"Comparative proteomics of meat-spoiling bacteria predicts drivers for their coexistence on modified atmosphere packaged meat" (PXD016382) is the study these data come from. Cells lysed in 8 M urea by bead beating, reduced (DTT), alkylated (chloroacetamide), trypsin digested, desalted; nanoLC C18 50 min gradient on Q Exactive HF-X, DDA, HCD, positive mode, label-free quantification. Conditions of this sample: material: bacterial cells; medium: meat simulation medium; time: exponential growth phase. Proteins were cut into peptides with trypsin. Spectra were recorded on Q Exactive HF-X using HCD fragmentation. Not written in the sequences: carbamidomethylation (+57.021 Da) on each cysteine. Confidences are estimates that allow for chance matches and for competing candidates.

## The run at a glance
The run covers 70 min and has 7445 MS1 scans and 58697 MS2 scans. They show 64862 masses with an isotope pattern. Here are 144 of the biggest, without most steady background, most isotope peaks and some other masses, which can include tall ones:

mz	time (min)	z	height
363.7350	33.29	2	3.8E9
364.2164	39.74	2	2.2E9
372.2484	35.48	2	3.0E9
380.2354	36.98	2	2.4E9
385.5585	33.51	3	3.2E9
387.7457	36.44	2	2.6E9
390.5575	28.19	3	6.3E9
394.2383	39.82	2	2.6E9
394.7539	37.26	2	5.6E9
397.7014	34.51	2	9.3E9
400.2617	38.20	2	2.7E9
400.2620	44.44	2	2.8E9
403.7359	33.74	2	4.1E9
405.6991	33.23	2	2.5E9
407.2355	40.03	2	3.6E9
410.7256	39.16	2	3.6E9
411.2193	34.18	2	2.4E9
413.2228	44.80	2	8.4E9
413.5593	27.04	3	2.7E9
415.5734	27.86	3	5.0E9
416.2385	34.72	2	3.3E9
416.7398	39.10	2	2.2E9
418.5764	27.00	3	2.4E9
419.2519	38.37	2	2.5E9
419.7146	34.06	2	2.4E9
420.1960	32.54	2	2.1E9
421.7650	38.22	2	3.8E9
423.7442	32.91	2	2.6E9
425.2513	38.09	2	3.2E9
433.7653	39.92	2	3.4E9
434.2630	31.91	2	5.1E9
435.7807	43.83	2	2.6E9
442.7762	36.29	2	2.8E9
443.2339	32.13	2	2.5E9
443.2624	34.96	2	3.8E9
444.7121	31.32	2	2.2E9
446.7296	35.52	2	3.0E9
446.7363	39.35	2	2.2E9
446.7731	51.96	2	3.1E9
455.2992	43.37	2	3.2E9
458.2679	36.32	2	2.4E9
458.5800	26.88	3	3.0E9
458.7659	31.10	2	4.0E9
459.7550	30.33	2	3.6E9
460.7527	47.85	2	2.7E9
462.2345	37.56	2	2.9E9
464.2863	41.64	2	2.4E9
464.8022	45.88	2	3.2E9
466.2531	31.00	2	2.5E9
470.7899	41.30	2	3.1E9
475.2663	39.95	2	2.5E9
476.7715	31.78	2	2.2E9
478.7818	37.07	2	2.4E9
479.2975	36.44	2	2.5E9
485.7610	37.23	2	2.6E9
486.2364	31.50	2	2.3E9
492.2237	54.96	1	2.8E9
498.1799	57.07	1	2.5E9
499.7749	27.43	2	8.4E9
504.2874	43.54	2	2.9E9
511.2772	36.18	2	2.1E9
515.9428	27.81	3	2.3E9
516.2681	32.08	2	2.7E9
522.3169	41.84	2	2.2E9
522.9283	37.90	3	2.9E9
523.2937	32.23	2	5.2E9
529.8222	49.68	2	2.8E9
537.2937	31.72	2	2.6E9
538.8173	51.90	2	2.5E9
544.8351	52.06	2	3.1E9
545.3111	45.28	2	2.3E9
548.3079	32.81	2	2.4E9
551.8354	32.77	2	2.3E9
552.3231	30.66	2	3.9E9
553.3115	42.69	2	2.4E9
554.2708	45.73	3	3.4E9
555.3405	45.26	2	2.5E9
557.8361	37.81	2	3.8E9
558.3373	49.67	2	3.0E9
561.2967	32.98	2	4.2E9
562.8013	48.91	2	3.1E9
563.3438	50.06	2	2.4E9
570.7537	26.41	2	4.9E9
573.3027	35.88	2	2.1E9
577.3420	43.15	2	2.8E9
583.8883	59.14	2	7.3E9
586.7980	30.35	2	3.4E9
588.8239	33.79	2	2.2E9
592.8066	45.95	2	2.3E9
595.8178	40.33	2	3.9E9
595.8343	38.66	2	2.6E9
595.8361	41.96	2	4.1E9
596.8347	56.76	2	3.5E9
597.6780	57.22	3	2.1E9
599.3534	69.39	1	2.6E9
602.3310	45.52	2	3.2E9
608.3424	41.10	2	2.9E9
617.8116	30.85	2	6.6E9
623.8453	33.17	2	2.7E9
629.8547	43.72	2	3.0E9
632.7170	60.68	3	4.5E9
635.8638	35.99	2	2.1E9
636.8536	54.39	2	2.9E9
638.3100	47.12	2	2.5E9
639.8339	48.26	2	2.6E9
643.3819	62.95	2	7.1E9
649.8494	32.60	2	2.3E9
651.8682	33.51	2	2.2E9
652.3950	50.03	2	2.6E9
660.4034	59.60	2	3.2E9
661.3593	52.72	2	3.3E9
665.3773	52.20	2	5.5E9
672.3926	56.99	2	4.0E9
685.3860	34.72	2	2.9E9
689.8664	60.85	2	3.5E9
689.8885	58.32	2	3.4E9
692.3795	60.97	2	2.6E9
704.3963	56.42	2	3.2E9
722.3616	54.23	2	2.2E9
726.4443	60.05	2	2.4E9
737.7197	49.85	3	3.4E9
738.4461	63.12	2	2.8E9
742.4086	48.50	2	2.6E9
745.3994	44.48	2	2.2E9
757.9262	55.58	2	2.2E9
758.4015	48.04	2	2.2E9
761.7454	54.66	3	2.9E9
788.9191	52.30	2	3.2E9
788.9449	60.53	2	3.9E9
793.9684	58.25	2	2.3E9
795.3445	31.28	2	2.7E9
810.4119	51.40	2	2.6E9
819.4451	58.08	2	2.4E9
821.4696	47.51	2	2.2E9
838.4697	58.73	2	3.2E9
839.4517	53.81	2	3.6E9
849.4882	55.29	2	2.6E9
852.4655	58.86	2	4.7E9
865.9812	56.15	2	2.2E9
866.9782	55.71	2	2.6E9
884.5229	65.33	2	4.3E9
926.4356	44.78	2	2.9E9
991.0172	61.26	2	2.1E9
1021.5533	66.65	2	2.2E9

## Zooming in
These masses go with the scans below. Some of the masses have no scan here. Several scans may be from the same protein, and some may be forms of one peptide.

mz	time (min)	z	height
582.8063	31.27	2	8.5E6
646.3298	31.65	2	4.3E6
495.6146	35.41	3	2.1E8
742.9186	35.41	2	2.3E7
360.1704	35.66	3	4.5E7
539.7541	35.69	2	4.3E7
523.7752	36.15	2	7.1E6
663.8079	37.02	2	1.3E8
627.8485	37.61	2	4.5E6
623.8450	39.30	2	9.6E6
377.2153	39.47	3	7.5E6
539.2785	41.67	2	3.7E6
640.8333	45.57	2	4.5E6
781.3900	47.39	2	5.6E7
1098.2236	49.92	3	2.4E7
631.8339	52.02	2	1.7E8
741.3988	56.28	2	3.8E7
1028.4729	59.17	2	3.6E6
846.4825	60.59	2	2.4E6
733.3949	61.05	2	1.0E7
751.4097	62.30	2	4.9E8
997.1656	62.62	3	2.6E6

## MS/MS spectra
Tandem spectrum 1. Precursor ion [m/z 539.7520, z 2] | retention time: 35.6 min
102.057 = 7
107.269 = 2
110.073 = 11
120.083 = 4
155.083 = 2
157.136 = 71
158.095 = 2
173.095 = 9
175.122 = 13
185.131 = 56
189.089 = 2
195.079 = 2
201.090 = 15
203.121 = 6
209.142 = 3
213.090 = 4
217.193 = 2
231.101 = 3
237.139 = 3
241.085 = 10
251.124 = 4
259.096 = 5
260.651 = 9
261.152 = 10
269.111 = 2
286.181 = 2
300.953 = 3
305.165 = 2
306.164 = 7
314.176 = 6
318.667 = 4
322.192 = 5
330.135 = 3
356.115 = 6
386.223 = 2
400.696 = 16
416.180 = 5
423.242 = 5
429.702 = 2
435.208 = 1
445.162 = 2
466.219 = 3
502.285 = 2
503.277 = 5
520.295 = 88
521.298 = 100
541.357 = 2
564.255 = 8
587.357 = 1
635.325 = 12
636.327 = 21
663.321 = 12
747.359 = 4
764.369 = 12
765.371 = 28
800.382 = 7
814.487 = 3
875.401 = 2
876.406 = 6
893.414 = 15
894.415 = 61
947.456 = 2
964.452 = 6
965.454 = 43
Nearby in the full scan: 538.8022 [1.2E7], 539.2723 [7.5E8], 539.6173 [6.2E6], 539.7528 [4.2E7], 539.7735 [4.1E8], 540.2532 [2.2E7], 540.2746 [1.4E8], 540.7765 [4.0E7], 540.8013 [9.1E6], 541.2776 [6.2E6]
Best hit: FMHVEEMR
Conf.: good
Source protein: UDP-N-acetylglucosamine 1-carboxyvinyltransferase (murA, A0A1D2JY01)
Marked peaks: 175.122 [y1], 306.164 [y2], 435.208 [y3], 564.255 [y4], 663.321 [y5], 800.382 [y6], 400.696 [y6++], 466.219 [y7++], 416.180 [b3], 158.095 [y1-NH3], 251.124 [a2], 102.057 [imm. E], 110.073 [imm. H], 120.083 [imm. F]
Likely also present: LAEEDPTFR [z=2] - 185.131 [b2], 314.176 [b3], 322.192 [y2], 423.242 [y3], 520.295 [y4], 635.325 [y5], 764.369 [y6], 893.414 [y7], 964.452 [y8]

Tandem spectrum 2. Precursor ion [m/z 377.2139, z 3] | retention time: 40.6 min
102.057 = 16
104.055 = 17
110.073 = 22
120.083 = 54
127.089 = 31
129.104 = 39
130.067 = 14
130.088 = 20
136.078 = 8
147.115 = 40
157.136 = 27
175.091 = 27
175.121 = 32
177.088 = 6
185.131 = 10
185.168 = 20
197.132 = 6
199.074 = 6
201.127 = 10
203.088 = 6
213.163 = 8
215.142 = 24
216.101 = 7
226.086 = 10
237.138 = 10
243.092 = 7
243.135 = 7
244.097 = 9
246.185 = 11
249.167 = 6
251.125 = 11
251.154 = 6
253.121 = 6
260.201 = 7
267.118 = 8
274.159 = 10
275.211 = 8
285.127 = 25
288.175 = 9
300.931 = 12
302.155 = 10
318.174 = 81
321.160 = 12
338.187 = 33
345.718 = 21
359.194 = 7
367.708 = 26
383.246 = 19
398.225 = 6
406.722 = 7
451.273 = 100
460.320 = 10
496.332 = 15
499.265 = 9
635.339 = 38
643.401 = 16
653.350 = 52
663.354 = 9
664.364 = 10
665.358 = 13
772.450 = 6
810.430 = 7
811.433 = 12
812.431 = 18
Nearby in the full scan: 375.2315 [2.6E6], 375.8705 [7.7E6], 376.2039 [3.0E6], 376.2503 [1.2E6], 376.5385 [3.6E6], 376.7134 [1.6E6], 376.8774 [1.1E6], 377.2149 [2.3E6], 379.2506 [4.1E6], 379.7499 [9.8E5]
Best hit: LENEFLHVK selected as M+1
Conf.: firm
Source protein: Alpha-mannosidase (CNY62_00325, A0A1D2LKI2)
Marked peaks: 147.115 [y1], 246.185 [y2], 383.246 [y3], 496.332 [y4], 643.401 [y5], 772.450 [y6], 243.135 [b2], 129.104 [y1-H2O], 130.088 [y1-NH3], 499.265 [y8-H2O++], 215.142 [a2], 398.225 [int(FLH)], 102.057 [imm. E], 110.073 [imm. H], 120.083 [imm. F]

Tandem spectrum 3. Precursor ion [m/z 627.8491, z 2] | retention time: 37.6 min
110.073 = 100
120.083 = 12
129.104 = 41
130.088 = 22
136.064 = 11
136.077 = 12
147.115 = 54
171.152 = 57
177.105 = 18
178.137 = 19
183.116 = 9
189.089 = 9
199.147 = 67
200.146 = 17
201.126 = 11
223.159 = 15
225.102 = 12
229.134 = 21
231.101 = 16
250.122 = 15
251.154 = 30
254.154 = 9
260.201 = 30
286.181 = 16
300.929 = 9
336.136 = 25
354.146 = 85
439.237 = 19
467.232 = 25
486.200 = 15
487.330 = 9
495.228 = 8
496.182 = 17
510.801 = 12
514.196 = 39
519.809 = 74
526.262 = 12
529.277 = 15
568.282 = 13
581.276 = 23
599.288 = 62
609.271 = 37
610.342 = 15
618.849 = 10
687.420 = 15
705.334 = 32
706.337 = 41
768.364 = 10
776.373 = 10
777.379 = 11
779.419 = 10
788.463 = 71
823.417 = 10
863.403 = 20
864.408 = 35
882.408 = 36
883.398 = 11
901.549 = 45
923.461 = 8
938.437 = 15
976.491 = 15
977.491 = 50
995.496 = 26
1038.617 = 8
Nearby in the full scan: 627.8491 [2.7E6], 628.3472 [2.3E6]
Best hit: SEHLTAENIIK
Conf.: firm
Source protein: RidA family protein (CNY62_07760, A0A1D2LKI5)
Marked peaks: 147.115 [y1], 260.201 [y2], 487.330 [y4], 687.420 [y6], 788.463 [y7], 901.549 [y8], 1038.617 [y9], 519.809 [y9++], 354.146 [b3], 467.232 [b4], 568.282 [b5], 768.364 [b7], 882.408 [b8], 995.496 [b9], 129.104 [y1-H2O], 130.088 [y1-NH3], 510.801 [y9-H2O++], 336.136 [b3-H2O], 977.491 [b9-H2O], 189.089 [a2], 439.237 [a4], 286.181 [int(LTA)], 110.073 [imm. H]

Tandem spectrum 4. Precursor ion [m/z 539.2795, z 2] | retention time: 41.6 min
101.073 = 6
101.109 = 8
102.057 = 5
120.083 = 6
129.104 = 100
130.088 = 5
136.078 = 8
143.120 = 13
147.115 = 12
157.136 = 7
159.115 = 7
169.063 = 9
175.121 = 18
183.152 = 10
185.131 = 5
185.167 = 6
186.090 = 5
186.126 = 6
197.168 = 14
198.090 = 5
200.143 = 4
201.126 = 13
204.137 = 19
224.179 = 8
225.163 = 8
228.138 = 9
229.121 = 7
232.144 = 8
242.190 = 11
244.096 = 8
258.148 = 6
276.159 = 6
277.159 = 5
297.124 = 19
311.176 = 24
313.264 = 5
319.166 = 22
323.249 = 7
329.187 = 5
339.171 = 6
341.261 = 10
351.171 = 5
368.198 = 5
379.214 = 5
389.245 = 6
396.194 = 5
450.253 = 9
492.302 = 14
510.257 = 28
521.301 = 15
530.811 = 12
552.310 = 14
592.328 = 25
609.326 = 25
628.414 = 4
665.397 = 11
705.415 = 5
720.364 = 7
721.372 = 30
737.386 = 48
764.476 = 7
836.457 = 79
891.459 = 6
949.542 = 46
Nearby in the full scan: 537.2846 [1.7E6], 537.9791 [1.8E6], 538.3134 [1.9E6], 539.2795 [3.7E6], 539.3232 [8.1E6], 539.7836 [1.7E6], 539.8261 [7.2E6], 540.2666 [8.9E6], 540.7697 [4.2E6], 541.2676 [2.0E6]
Best hit: EGGIEAAAFGR
Conf.: firm
Source protein: Alpha-mannosidase (CNY62_00325, A0A1D2LKI2)
Marked peaks: 175.121 [y1], 232.144 [y2], 379.214 [y3], 450.253 [y4], 592.328 [y6], 721.372 [y7], 244.096 [b3], 169.063 [b2-H2O], 339.171 [b4-H2O], 102.057 [a1], 120.083 [imm. F]
Likely also present: KLVQVGFMR [z=2] - 242.190 [b2], 341.261 [b3], 510.257 [y4], 609.326 [y5], 737.386 [y6], 836.457 [y7], 949.542 [y8]

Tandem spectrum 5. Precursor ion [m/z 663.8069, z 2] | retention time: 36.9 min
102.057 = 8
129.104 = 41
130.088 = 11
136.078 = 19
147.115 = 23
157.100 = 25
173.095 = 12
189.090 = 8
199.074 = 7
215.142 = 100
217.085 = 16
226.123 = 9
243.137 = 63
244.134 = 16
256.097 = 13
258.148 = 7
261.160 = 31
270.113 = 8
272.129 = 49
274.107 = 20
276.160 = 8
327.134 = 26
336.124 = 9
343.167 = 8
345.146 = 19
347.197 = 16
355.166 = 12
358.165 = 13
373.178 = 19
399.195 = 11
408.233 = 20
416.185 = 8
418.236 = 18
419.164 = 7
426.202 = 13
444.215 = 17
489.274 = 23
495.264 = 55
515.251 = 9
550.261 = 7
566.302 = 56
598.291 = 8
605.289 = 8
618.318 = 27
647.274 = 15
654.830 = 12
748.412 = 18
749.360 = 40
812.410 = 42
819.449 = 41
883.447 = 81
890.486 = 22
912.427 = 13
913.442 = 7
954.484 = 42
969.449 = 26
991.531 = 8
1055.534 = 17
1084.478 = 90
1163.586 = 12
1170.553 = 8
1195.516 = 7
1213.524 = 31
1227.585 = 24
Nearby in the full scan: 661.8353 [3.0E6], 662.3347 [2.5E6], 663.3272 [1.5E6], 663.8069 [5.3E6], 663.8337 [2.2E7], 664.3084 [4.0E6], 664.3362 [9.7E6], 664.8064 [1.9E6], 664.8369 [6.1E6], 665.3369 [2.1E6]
Best hit: IEDGYMEAAAEK
Conf.: firm
Source protein: UDP-N-acetylglucosamine 1-carboxyvinyltransferase (murA, A0A1D2JY01)
Marked peaks: 147.115 [y1], 276.160 [y2], 347.197 [y3], 418.236 [y4], 489.274 [y5], 618.318 [y6], 749.360 [y7], 912.427 [y8], 969.449 [y9], 1084.478 [y10], 1213.524 [y11], 243.137 [b2], 358.165 [b3], 129.104 [y1-H2O], 130.088 [y1-NH3], 258.148 [y2-H2O], 1195.516 [y11-H2O], 215.142 [a2], 272.129 [int(EAA)], 336.124 [int(DGY)], 343.167 [int(EAAA)], 102.057 [imm. E], 136.078 [imm. Y]

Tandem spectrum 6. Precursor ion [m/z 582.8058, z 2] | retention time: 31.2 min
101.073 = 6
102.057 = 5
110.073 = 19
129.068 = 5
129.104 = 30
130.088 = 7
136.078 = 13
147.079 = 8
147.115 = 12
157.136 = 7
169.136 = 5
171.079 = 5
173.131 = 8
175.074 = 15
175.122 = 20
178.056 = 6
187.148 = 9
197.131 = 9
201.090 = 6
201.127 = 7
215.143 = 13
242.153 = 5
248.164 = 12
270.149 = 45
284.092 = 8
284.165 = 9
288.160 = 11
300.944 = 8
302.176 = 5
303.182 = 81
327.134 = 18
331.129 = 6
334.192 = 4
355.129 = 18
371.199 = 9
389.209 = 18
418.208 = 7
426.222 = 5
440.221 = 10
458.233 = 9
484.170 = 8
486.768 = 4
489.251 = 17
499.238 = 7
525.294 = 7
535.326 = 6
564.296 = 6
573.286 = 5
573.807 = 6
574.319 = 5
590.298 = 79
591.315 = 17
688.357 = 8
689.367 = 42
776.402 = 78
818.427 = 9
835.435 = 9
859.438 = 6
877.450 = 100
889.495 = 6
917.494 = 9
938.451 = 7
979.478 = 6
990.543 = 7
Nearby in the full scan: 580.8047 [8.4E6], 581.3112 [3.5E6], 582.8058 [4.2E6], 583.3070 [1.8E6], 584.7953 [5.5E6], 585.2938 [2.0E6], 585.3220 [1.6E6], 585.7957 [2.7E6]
Best hit: SSITSVTADQR
Conf.: firm
Source protein: L-lactate permease (lctP, A0A2X0QCT8)
Marked peaks: 175.122 [y1], 303.182 [y2], 418.208 [y3], 489.251 [y4], 590.298 [y5], 689.367 [y6], 776.402 [y7], 877.450 [y8], 990.543 [y9], 175.074 [b2], 288.160 [b3], 389.209 [b4], 859.438 [y8-H2O], 486.768 [y9-H2O++], 270.149 [b3-H2O], 371.199 [b4-H2O], 458.233 [b5-H2O], 147.079 [a2], 173.131 [int(SI-CO)], 187.148 [int(IT-CO)], 197.131 [int(IT-H2O)], 201.127 [int(SI)], 215.143 [int(IT)], 284.165 [int(SIT-H2O)], 302.176 [int(SIT)], 101.073 [imm. Q]

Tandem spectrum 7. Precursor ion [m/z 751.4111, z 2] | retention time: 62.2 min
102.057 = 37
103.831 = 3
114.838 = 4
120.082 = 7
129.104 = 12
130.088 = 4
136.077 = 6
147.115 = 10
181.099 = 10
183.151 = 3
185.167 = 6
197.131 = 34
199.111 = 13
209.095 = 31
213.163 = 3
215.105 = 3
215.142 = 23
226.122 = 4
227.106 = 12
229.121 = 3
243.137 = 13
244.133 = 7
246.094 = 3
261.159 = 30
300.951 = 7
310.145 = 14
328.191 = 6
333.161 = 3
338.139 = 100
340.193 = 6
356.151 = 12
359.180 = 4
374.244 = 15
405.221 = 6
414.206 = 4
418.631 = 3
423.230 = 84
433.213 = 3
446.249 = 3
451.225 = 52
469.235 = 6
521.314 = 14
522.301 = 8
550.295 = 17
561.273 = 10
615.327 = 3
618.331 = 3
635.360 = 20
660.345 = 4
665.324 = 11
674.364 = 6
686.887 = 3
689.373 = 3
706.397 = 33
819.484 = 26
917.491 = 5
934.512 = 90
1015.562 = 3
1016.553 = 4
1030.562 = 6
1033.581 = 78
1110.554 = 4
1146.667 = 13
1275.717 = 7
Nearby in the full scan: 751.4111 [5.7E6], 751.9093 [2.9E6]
Best hit: EPEIVDLANFLNK
Conf.: firm
Source protein: UDP-N-acetylglucosamine 1-carboxyvinyltransferase (murA, A0A1D2JY01)
Marked peaks: 147.115 [y1], 261.159 [y2], 374.244 [y3], 521.314 [y4], 635.360 [y5], 706.397 [y6], 819.484 [y7], 934.512 [y8], 1033.581 [y9], 1146.667 [y10], 1275.717 [y11], 686.887 [y12++], 227.106 [b2], 356.151 [b3], 469.235 [b4], 129.104 [y1-H2O], 130.088 [y1-NH3], 244.133 [y2-NH3], 618.331 [y5-NH3], 689.373 [y6-NH3], 917.491 [y8-NH3], 1015.562 [y9-H2O], 1016.553 [y9-NH3], 209.095 [b2-H2O], 338.139 [b3-H2O], 451.225 [b4-H2O], 550.295 [b5-H2O], 665.324 [b6-H2O], 1110.554 [b10-H2O], 102.057 [a1], 199.111 [a2], 185.167 [int(IV-CO)], 213.163 [int(IV)], 215.105 [int(VD)], 215.142 [int(EI-CO)], 229.121 [int(DL)], 243.137 [int(EI)], 328.191 [int(IVD)], 333.161 [int(ANF)], 340.193 [int(PEI)], 414.206 [int(DLAN)], 446.249 [int(LANF)], 120.082 [imm. F]

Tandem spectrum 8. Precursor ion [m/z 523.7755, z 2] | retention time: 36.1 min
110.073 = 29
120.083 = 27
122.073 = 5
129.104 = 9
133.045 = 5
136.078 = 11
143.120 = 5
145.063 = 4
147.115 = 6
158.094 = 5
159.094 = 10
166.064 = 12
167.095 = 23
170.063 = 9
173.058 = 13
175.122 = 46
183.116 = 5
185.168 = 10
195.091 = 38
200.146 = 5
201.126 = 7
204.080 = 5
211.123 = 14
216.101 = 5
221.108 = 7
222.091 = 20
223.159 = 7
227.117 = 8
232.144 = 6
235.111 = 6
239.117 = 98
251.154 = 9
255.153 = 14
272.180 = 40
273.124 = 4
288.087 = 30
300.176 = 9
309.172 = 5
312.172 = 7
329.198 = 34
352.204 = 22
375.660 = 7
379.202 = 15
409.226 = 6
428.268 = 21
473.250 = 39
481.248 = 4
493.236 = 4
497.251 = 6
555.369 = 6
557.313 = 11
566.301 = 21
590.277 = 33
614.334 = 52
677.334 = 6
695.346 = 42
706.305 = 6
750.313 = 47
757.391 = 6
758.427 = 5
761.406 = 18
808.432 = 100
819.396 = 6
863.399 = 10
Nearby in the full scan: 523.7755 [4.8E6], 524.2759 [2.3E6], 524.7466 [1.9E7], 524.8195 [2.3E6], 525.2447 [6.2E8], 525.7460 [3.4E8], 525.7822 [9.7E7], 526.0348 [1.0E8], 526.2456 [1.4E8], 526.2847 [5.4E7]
Best hit: THLEYLDR
Conf.: firm
Source protein: UDP-N-acetylglucosamine 1-carboxyvinyltransferase (murA, A0A1D2JY01)
Marked peaks: 175.122 [y1], 566.301 [y4], 695.346 [y5], 808.432 [y6], 473.250 [y7++], 239.117 [b2], 352.204 [b3], 481.248 [b4], 757.391 [b6], 379.202 [b6++], 158.094 [y1-NH3], 273.124 [y2-NH3], 677.334 [y5-H2O], 221.108 [b2-H2O], 211.123 [a2], 223.159 [int(HL-CO)], 251.154 [int(HL)], 110.073 [imm. H], 136.078 [imm. Y]

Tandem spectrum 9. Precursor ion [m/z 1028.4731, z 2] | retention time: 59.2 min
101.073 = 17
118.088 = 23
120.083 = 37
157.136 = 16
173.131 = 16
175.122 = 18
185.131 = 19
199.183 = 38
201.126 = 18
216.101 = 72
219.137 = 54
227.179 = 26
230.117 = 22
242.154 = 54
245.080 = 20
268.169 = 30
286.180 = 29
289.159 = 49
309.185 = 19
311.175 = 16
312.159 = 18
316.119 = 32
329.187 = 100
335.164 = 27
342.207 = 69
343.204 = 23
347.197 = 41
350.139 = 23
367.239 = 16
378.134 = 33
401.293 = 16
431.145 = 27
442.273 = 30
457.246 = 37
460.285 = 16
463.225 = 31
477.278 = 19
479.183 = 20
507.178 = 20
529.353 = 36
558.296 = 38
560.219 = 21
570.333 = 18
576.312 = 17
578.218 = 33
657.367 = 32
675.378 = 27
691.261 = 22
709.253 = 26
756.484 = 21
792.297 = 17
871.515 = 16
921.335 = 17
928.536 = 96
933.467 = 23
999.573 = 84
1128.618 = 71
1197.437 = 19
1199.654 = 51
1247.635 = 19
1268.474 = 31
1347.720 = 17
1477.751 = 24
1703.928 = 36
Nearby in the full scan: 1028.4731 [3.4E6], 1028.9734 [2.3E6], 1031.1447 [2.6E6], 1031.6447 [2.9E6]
Best hit: FDDEAMTEEEAISQLQTV
Conf.: firm
Source protein: UDP-N-acetylglucosamine 1-carboxyvinyltransferase (murA, A0A1D2JY01)
Marked peaks: 118.088 [y1], 219.137 [y2], 347.197 [y3], 460.285 [y4], 675.378 [y6], 378.134 [b3], 507.178 [b4], 578.218 [b5], 709.253 [b6], 1197.437 [b10], 1268.474 [b11], 201.126 [y2-H2O], 329.187 [y3-H2O], 442.273 [y4-H2O], 570.333 [y5-H2O], 657.367 [y6-H2O], 792.297 [b7-H2O], 921.335 [b8-H2O], 350.139 [a3], 479.183 [a4], 316.119 [int(DEA)], 343.204 [int(LQT)], 431.145 [int(DDEA)], 457.246 [int(SQLQ)], 101.073 [imm. Q], 120.083 [imm. F]

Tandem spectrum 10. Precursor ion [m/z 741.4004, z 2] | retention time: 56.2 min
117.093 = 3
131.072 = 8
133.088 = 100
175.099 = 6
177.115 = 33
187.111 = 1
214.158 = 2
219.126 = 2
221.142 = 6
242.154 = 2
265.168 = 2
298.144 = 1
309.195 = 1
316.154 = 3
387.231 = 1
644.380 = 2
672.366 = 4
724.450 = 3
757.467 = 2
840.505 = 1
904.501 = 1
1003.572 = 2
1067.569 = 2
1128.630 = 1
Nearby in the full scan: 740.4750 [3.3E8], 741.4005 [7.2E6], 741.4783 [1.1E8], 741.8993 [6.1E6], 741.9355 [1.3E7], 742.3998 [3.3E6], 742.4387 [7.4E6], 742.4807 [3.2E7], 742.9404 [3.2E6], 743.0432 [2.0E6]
Best hit: LSDVYM(+15.99)INELLR
Conf.: good
Source protein: UDP-N-acetylglucosamine 1-carboxyvinyltransferase (murA, A0A1D2JY01)
Marked peaks: 644.380 [y5], 757.467 [y6], 904.501 [y7], 1067.569 [y8], 316.154 [b3], 840.505 [y7-CH4SO], 1003.572 [y8-CH4SO], 298.144 [b3-H2O]

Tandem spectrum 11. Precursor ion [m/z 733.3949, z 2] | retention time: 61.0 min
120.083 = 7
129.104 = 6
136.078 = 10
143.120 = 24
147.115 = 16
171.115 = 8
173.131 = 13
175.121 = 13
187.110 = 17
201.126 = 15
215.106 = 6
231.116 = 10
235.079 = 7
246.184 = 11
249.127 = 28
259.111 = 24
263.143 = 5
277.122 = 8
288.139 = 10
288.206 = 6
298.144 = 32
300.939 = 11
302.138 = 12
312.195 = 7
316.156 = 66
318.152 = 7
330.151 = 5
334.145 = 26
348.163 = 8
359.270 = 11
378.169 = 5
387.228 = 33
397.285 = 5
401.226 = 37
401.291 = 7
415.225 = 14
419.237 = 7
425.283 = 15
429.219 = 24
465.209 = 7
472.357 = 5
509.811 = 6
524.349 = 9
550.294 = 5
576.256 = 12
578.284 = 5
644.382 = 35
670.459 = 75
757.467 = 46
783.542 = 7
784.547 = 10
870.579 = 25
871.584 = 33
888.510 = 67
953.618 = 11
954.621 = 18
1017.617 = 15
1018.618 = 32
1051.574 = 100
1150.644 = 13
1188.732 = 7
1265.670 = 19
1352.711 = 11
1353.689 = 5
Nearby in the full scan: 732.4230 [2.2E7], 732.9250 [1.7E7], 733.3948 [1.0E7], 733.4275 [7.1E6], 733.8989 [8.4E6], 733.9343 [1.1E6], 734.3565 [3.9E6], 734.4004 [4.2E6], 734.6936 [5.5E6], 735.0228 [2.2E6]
Against scan 10, this peptide measures about 16.01 Da lighter. Recurring here: scan 10's b3, y5 and y6. Shifted by that mass: scan 10's y7 to 888.510, y8 to 1051.574.
Best hit: LSDVYMINELLR
Conf.: good
Source protein: UDP-N-acetylglucosamine 1-carboxyvinyltransferase (murA, A0A1D2JY01)
Marked peaks: 175.121 [y1], 288.206 [y2], 401.291 [y3], 644.382 [y5], 757.467 [y6], 888.510 [y7], 1051.574 [y8], 1150.644 [y9], 1265.670 [y10], 1352.711 [y11], 201.126 [b2], 316.156 [b3], 415.225 [b4], 298.144 [b3-H2O], 173.131 [a2], 387.228 [a4], 187.110 [int(DV-CO)], 215.106 [int(DV)], 263.143 [int(VY)], 302.138 [int(SDV)], 378.169 [int(DVY)], 136.078 [imm. Y]

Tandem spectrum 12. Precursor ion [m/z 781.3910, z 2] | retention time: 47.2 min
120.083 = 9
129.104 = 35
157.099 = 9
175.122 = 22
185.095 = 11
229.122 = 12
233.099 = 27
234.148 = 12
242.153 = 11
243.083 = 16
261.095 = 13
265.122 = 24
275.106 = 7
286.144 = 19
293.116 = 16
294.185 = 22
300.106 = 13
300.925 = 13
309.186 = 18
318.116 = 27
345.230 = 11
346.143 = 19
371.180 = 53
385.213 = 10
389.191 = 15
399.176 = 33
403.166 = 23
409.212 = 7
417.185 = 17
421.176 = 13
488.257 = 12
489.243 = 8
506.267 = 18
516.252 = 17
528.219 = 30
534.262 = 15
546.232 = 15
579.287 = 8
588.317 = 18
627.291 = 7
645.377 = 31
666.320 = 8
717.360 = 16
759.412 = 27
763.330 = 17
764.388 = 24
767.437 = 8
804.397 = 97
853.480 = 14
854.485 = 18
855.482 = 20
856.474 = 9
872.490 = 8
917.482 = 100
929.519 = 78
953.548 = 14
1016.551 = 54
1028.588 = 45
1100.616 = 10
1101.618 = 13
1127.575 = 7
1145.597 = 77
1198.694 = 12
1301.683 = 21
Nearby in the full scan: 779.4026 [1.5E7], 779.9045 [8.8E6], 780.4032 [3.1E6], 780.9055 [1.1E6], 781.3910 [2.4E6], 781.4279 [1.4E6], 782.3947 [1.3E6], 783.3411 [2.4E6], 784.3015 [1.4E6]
Best hit: EMGVEVISENEGLR
Conf.: firm
Source protein: UDP-N-acetylglucosamine 1-carboxyvinyltransferase (murA, A0A1D2JY01)
Marked peaks: 175.122 [y1], 345.230 [y3], 588.317 [y5], 717.360 [y6], 804.397 [y7], 917.482 [y8], 1016.551 [y9], 1145.597 [y10], 1301.683 [y12], 261.095 [b2], 318.116 [b3], 417.185 [b4], 546.232 [b5], 1127.575 [y10-H2O], 243.083 [b2-H2O], 300.106 [b3-H2O], 399.176 [b4-H2O], 528.219 [b5-H2O], 627.291 [b6-H2O], 233.099 [a2], 389.191 [a4], 129.104 [int(GV-CO)], 157.099 [int(GV)], 229.122 [int(VE)], 286.144 [int(GVE)], 385.213 [int(GVEV)]
Likely also present: EYAGLVGINPNTVSK [z=2] - 234.148 [y2], 293.116 [b2], 421.176 [b4], 534.262 [b5], 759.412 [y7], 872.490 [y8], 929.519 [y9], 1028.588 [y10], 1198.694 [y12]

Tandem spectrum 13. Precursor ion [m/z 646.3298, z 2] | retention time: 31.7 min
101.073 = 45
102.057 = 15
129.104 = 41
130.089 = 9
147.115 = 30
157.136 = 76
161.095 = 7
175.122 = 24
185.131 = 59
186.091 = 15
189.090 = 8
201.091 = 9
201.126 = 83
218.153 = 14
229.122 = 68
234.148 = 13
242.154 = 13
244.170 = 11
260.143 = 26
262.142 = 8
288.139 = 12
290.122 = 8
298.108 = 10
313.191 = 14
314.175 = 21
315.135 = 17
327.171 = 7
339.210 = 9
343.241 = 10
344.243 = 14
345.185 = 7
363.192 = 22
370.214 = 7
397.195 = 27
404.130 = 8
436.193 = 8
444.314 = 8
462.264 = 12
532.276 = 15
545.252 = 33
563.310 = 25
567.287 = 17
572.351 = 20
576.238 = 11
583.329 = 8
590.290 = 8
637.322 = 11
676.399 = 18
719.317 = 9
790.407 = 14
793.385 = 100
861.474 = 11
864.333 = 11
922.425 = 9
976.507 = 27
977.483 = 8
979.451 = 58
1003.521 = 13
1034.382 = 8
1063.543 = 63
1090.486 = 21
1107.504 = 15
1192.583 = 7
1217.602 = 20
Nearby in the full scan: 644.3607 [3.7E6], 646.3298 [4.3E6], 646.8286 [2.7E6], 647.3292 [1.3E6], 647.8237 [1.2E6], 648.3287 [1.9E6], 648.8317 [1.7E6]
Best hit: VESN(+0.98)GQLTVTDK
Conf.: firm
Source protein: Alpha-mannosidase (CNY62_00325, A0A1D2LKI2)
Marked peaks: 147.115 [y1], 262.142 [y2], 363.192 [y3], 462.264 [y4], 563.310 [y5], 676.399 [y6], 861.474 [y8], 976.507 [y9], 1063.543 [y10], 532.276 [y10++], 1192.583 [y11], 229.122 [b2], 129.104 [y1-H2O], 130.089 [y1-NH3], 345.185 [y3-H2O], 201.126 [a2], 637.322 [p-H2O++], 101.073 [imm. Q], 102.057 [imm. E]

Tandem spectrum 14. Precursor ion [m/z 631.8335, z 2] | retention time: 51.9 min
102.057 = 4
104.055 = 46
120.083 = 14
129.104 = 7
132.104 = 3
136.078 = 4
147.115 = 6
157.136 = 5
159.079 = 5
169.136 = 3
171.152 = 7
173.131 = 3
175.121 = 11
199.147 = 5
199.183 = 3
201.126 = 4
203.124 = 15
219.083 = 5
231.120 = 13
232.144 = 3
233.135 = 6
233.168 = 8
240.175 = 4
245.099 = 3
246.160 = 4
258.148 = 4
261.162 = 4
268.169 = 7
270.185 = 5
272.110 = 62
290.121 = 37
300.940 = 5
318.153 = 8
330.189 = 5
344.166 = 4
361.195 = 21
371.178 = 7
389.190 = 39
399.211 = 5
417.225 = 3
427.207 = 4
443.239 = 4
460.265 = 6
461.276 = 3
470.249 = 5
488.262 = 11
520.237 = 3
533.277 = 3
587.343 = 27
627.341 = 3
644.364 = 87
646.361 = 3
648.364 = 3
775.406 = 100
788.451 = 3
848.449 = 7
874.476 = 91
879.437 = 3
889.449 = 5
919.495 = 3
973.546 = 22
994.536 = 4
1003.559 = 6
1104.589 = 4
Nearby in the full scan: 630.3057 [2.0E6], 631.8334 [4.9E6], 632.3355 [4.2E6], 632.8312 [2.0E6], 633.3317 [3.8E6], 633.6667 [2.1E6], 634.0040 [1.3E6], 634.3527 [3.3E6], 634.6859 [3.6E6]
Best hit: ASMVVMGPMLAR
Conf.: firm
Source protein: UDP-N-acetylglucosamine 1-carboxyvinyltransferase (murA, A0A1D2JY01)
Marked peaks: 175.121 [y1], 246.160 [y2], 587.343 [y5], 644.364 [y6], 775.406 [y7], 874.476 [y8], 973.546 [y9], 1104.589 [y10], 159.079 [b2], 290.121 [b3], 389.190 [b4], 488.262 [b5], 627.341 [y6-NH3], 272.110 [b3-H2O], 371.178 [b4-H2O], 470.249 [b5-H2O], 361.195 [a4], 460.265 [a5], 171.152 [int(VV-CO)], 199.147 [int(VV)], 203.124 [int(MV-CO)], 219.083 [int(SM)], 231.120 [int(MV)], 318.153 [int(SMV)], 330.189 [int(MVV)], 399.211 [int(GPML)], 417.225 [int(SMVV)], 104.055 [imm. M]

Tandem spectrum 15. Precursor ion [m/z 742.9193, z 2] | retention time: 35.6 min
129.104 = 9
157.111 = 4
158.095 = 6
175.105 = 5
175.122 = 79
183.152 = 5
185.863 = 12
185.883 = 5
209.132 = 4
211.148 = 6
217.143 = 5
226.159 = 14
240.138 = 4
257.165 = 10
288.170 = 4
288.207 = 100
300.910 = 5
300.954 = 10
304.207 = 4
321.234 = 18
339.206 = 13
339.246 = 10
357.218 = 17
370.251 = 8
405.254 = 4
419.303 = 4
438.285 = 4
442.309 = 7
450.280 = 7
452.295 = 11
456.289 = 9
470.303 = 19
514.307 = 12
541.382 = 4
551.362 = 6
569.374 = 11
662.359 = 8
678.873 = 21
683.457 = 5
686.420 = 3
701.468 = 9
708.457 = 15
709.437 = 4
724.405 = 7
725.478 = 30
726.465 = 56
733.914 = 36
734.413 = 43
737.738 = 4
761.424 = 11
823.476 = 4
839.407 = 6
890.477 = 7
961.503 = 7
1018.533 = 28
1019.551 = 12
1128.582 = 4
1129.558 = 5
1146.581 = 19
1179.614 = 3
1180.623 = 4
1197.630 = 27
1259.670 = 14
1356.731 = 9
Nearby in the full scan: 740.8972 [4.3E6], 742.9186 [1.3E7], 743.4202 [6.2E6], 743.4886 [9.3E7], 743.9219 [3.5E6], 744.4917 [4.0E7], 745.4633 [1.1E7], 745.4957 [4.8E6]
Best hit: KPLQGAEVSATDLR
Conf.: firm
Source protein: UDP-N-acetylglucosamine 1-carboxyvinyltransferase (murA, A0A1D2JY01)
Marked peaks: 175.122 [y1], 288.207 [y2], 662.359 [y6], 761.424 [y7], 890.477 [y8], 961.503 [y9], 1018.533 [y10], 1146.581 [y11], 1259.670 [y12], 1356.731 [y13], 678.873 [y13++], 226.159 [b2], 339.246 [b3], 724.405 [b7], 823.476 [b8], 1197.630 [b12], 157.111 [y1-H2O], 158.095 [y1-NH3], 1128.582 [y11-H2O], 1129.558 [y11-NH3], 209.132 [b2-NH3], 321.234 [b3-H2O], 450.280 [b4-NH3], 1179.614 [b12-H2O], 1180.623 [b12-NH3], 733.914 [p-H2O++], 734.413 [p-NH3++], 183.152 [int(PL-CO)], 211.148 [int(PL)], 339.206 [int(PLQ)]

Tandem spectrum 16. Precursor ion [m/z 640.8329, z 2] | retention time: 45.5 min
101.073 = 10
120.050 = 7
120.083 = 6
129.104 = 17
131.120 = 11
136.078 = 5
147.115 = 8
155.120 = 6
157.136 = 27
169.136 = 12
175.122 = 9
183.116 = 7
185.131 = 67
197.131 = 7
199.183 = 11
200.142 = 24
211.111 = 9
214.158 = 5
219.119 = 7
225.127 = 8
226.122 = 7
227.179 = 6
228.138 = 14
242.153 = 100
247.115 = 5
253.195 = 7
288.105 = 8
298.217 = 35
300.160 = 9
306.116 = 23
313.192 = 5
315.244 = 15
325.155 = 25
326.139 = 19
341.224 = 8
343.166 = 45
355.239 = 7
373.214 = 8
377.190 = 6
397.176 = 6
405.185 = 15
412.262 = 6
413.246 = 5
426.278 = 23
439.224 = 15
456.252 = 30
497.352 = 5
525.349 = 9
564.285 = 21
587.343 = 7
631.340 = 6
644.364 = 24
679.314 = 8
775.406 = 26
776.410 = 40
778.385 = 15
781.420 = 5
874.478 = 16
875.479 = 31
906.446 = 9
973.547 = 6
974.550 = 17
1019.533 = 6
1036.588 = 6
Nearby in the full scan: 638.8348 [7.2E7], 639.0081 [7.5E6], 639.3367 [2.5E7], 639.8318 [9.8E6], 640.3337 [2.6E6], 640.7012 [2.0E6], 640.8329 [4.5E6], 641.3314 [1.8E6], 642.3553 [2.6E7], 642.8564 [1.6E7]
Best hit: ASM(+15.99)VVMGPMLAR selected as M+2
Conf.: good
Source protein: UDP-N-acetylglucosamine 1-carboxyvinyltransferase (murA, A0A1D2JY01)
Marked peaks: 175.122 [y1], 587.343 [y5], 644.364 [y6], 775.406 [y7], 874.478 [y8], 973.547 [y9], 306.116 [b3], 405.185 [b4], 288.105 [b3-H2O], 377.190 [a4], 776.410 [y7 isotope], 875.479 [y8 isotope], 974.550 [y9 isotope]

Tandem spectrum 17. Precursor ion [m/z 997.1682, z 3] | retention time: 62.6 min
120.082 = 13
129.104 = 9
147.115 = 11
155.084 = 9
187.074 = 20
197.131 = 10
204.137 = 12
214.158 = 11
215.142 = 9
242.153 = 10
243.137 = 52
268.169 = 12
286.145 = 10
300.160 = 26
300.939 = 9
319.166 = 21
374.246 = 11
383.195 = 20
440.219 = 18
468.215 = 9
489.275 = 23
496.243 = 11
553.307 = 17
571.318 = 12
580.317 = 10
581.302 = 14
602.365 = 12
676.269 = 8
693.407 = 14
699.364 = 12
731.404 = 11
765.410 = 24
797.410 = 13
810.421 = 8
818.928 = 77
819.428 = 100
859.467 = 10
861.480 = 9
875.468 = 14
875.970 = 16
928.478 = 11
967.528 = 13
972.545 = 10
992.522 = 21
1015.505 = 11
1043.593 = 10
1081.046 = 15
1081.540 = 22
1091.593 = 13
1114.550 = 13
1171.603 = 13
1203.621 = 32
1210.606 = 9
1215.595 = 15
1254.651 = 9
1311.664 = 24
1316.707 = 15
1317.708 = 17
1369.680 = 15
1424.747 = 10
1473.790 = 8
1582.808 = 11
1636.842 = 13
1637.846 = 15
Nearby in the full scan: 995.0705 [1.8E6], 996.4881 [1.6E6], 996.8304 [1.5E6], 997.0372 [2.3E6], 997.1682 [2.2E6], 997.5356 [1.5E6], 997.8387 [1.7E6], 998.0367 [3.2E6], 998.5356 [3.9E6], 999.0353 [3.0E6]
Best hit: QLENITEPLATMAFDVTGEYPHDQLR selected as M+1
Conf.: tentative
Source protein: Alpha-mannosidase (CNY62_00325, A0A1D2LKI2), if the peptide is right
Marked peaks: 765.410 [y6], 928.478 [y7], 1114.550 [y9], 1215.595 [y10], 1081.046 [y19++], 242.153 [b2], 468.215 [b4-NH3], 580.317 [b5-H2O], 581.302 [b5-NH3], 810.421 [b7-H2O], 1091.593 [b10-H2O], 214.158 [a2], 120.082 [imm. F], 1081.540 [y19++ isotope]

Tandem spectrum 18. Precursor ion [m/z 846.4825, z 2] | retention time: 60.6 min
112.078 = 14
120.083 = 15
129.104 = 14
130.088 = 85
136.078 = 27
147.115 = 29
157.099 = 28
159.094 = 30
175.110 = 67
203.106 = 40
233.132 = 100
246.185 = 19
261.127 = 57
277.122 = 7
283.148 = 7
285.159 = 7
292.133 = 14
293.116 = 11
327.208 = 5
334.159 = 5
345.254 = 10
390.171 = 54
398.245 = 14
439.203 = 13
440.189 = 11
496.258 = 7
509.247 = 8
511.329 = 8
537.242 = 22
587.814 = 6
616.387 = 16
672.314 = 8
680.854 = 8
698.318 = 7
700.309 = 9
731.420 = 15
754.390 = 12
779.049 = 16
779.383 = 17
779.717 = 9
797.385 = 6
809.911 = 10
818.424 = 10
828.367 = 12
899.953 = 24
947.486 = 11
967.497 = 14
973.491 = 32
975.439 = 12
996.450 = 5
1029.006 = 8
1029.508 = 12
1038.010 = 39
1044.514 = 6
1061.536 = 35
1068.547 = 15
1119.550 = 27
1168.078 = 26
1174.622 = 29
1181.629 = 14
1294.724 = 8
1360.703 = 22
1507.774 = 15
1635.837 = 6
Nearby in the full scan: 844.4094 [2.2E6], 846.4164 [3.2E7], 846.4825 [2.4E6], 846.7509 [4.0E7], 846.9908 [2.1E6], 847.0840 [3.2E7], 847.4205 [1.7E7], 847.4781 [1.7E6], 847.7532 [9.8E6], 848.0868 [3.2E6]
Best hit: AAAALILTGLVSDGYTR
Conf.: good
Source protein: UDP-N-acetylglucosamine 1-carboxyvinyltransferase (murA, A0A1D2JY01)
Marked peaks: 496.258 [y4], 698.318 [y6], 797.385 [y7], 967.497 [y9], 1068.547 [y10], 1181.629 [y11], 1294.724 [y12], 285.159 [b4], 398.245 [b5], 511.329 [b6], 779.383 [y7-H2O], 136.078 [imm. Y]
Likely also present: TTPYEFYQFWLNTDDRDVVK [z=3] - 147.115 [y1], 203.106 [b2], 246.185 [y2], 345.254 [y3], 616.387 [y5], 947.486 [y8], 1061.536 [y9], 1174.622 [y10], 1360.703 [y11], 1507.774 [y12], 1635.837 [y13]

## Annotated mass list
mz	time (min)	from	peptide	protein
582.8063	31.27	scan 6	SSITSVTADQR	lctP
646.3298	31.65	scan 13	VESN(+0.98)GQLTVTDK	Alpha-mannosidase (A0A1D2LKI2)
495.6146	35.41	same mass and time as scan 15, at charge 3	KPLQGAEVSATDLR	murA
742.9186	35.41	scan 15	KPLQGAEVSATDLR	murA
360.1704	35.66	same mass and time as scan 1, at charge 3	FMHVEEMR	murA
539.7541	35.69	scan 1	FMHVEEMR	murA
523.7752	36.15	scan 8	THLEYLDR	murA
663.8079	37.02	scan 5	IEDGYMEAAAEK	murA
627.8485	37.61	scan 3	SEHLTAENIIK	RidA family protein (A0A1D2LKI5)
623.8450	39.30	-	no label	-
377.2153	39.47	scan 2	LENEFLHVK selected as M+1	Alpha-mannosidase (A0A1D2LKI2)
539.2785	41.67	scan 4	EGGIEAAAFGR	Alpha-mannosidase (A0A1D2LKI2)
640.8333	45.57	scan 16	ASM(+15.99)VVMGPMLAR selected as M+2	murA
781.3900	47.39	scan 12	EMGVEVISENEGLR	murA
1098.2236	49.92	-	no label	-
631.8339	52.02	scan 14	ASMVVMGPMLAR	murA
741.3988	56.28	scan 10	LSDVYM(+15.99)INELLR	murA
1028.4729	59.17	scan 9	FDDEAMTEEEAISQLQTV	murA
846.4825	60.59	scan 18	AAAALILTGLVSDGYTR	murA
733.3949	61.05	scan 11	LSDVYMINELLR	murA
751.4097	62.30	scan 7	EPEIVDLANFLNK	murA
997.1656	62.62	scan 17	QLENITEPLATMAFDVTGEYPHDQLR selected as M+1 (uncertain)	Alpha-mannosidase (A0A1D2LKI2), if the peptide is right

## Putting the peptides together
- Scans 1, 5, 7, 8, 9, 10, 11, 12, 14, 15, 16 and 18: 10 peptides of UDP-N-acetylglucosamine 1-carboxyvinyltransferase (murA, A0A1D2JY01). These scans cover residues 48-59, 94-105, 140-151, 189-201, 269-282, 332-339, 358-388, 390-397 and 416-433 of its 433 residues.
- Scans 2, 4 and 13: 3 peptides of Alpha-mannosidase (CNY62_00325, A0A1D2LKI2). These scans cover residues 139-149 and 528-548 of its 901 residues. Scan 17 may belong here too.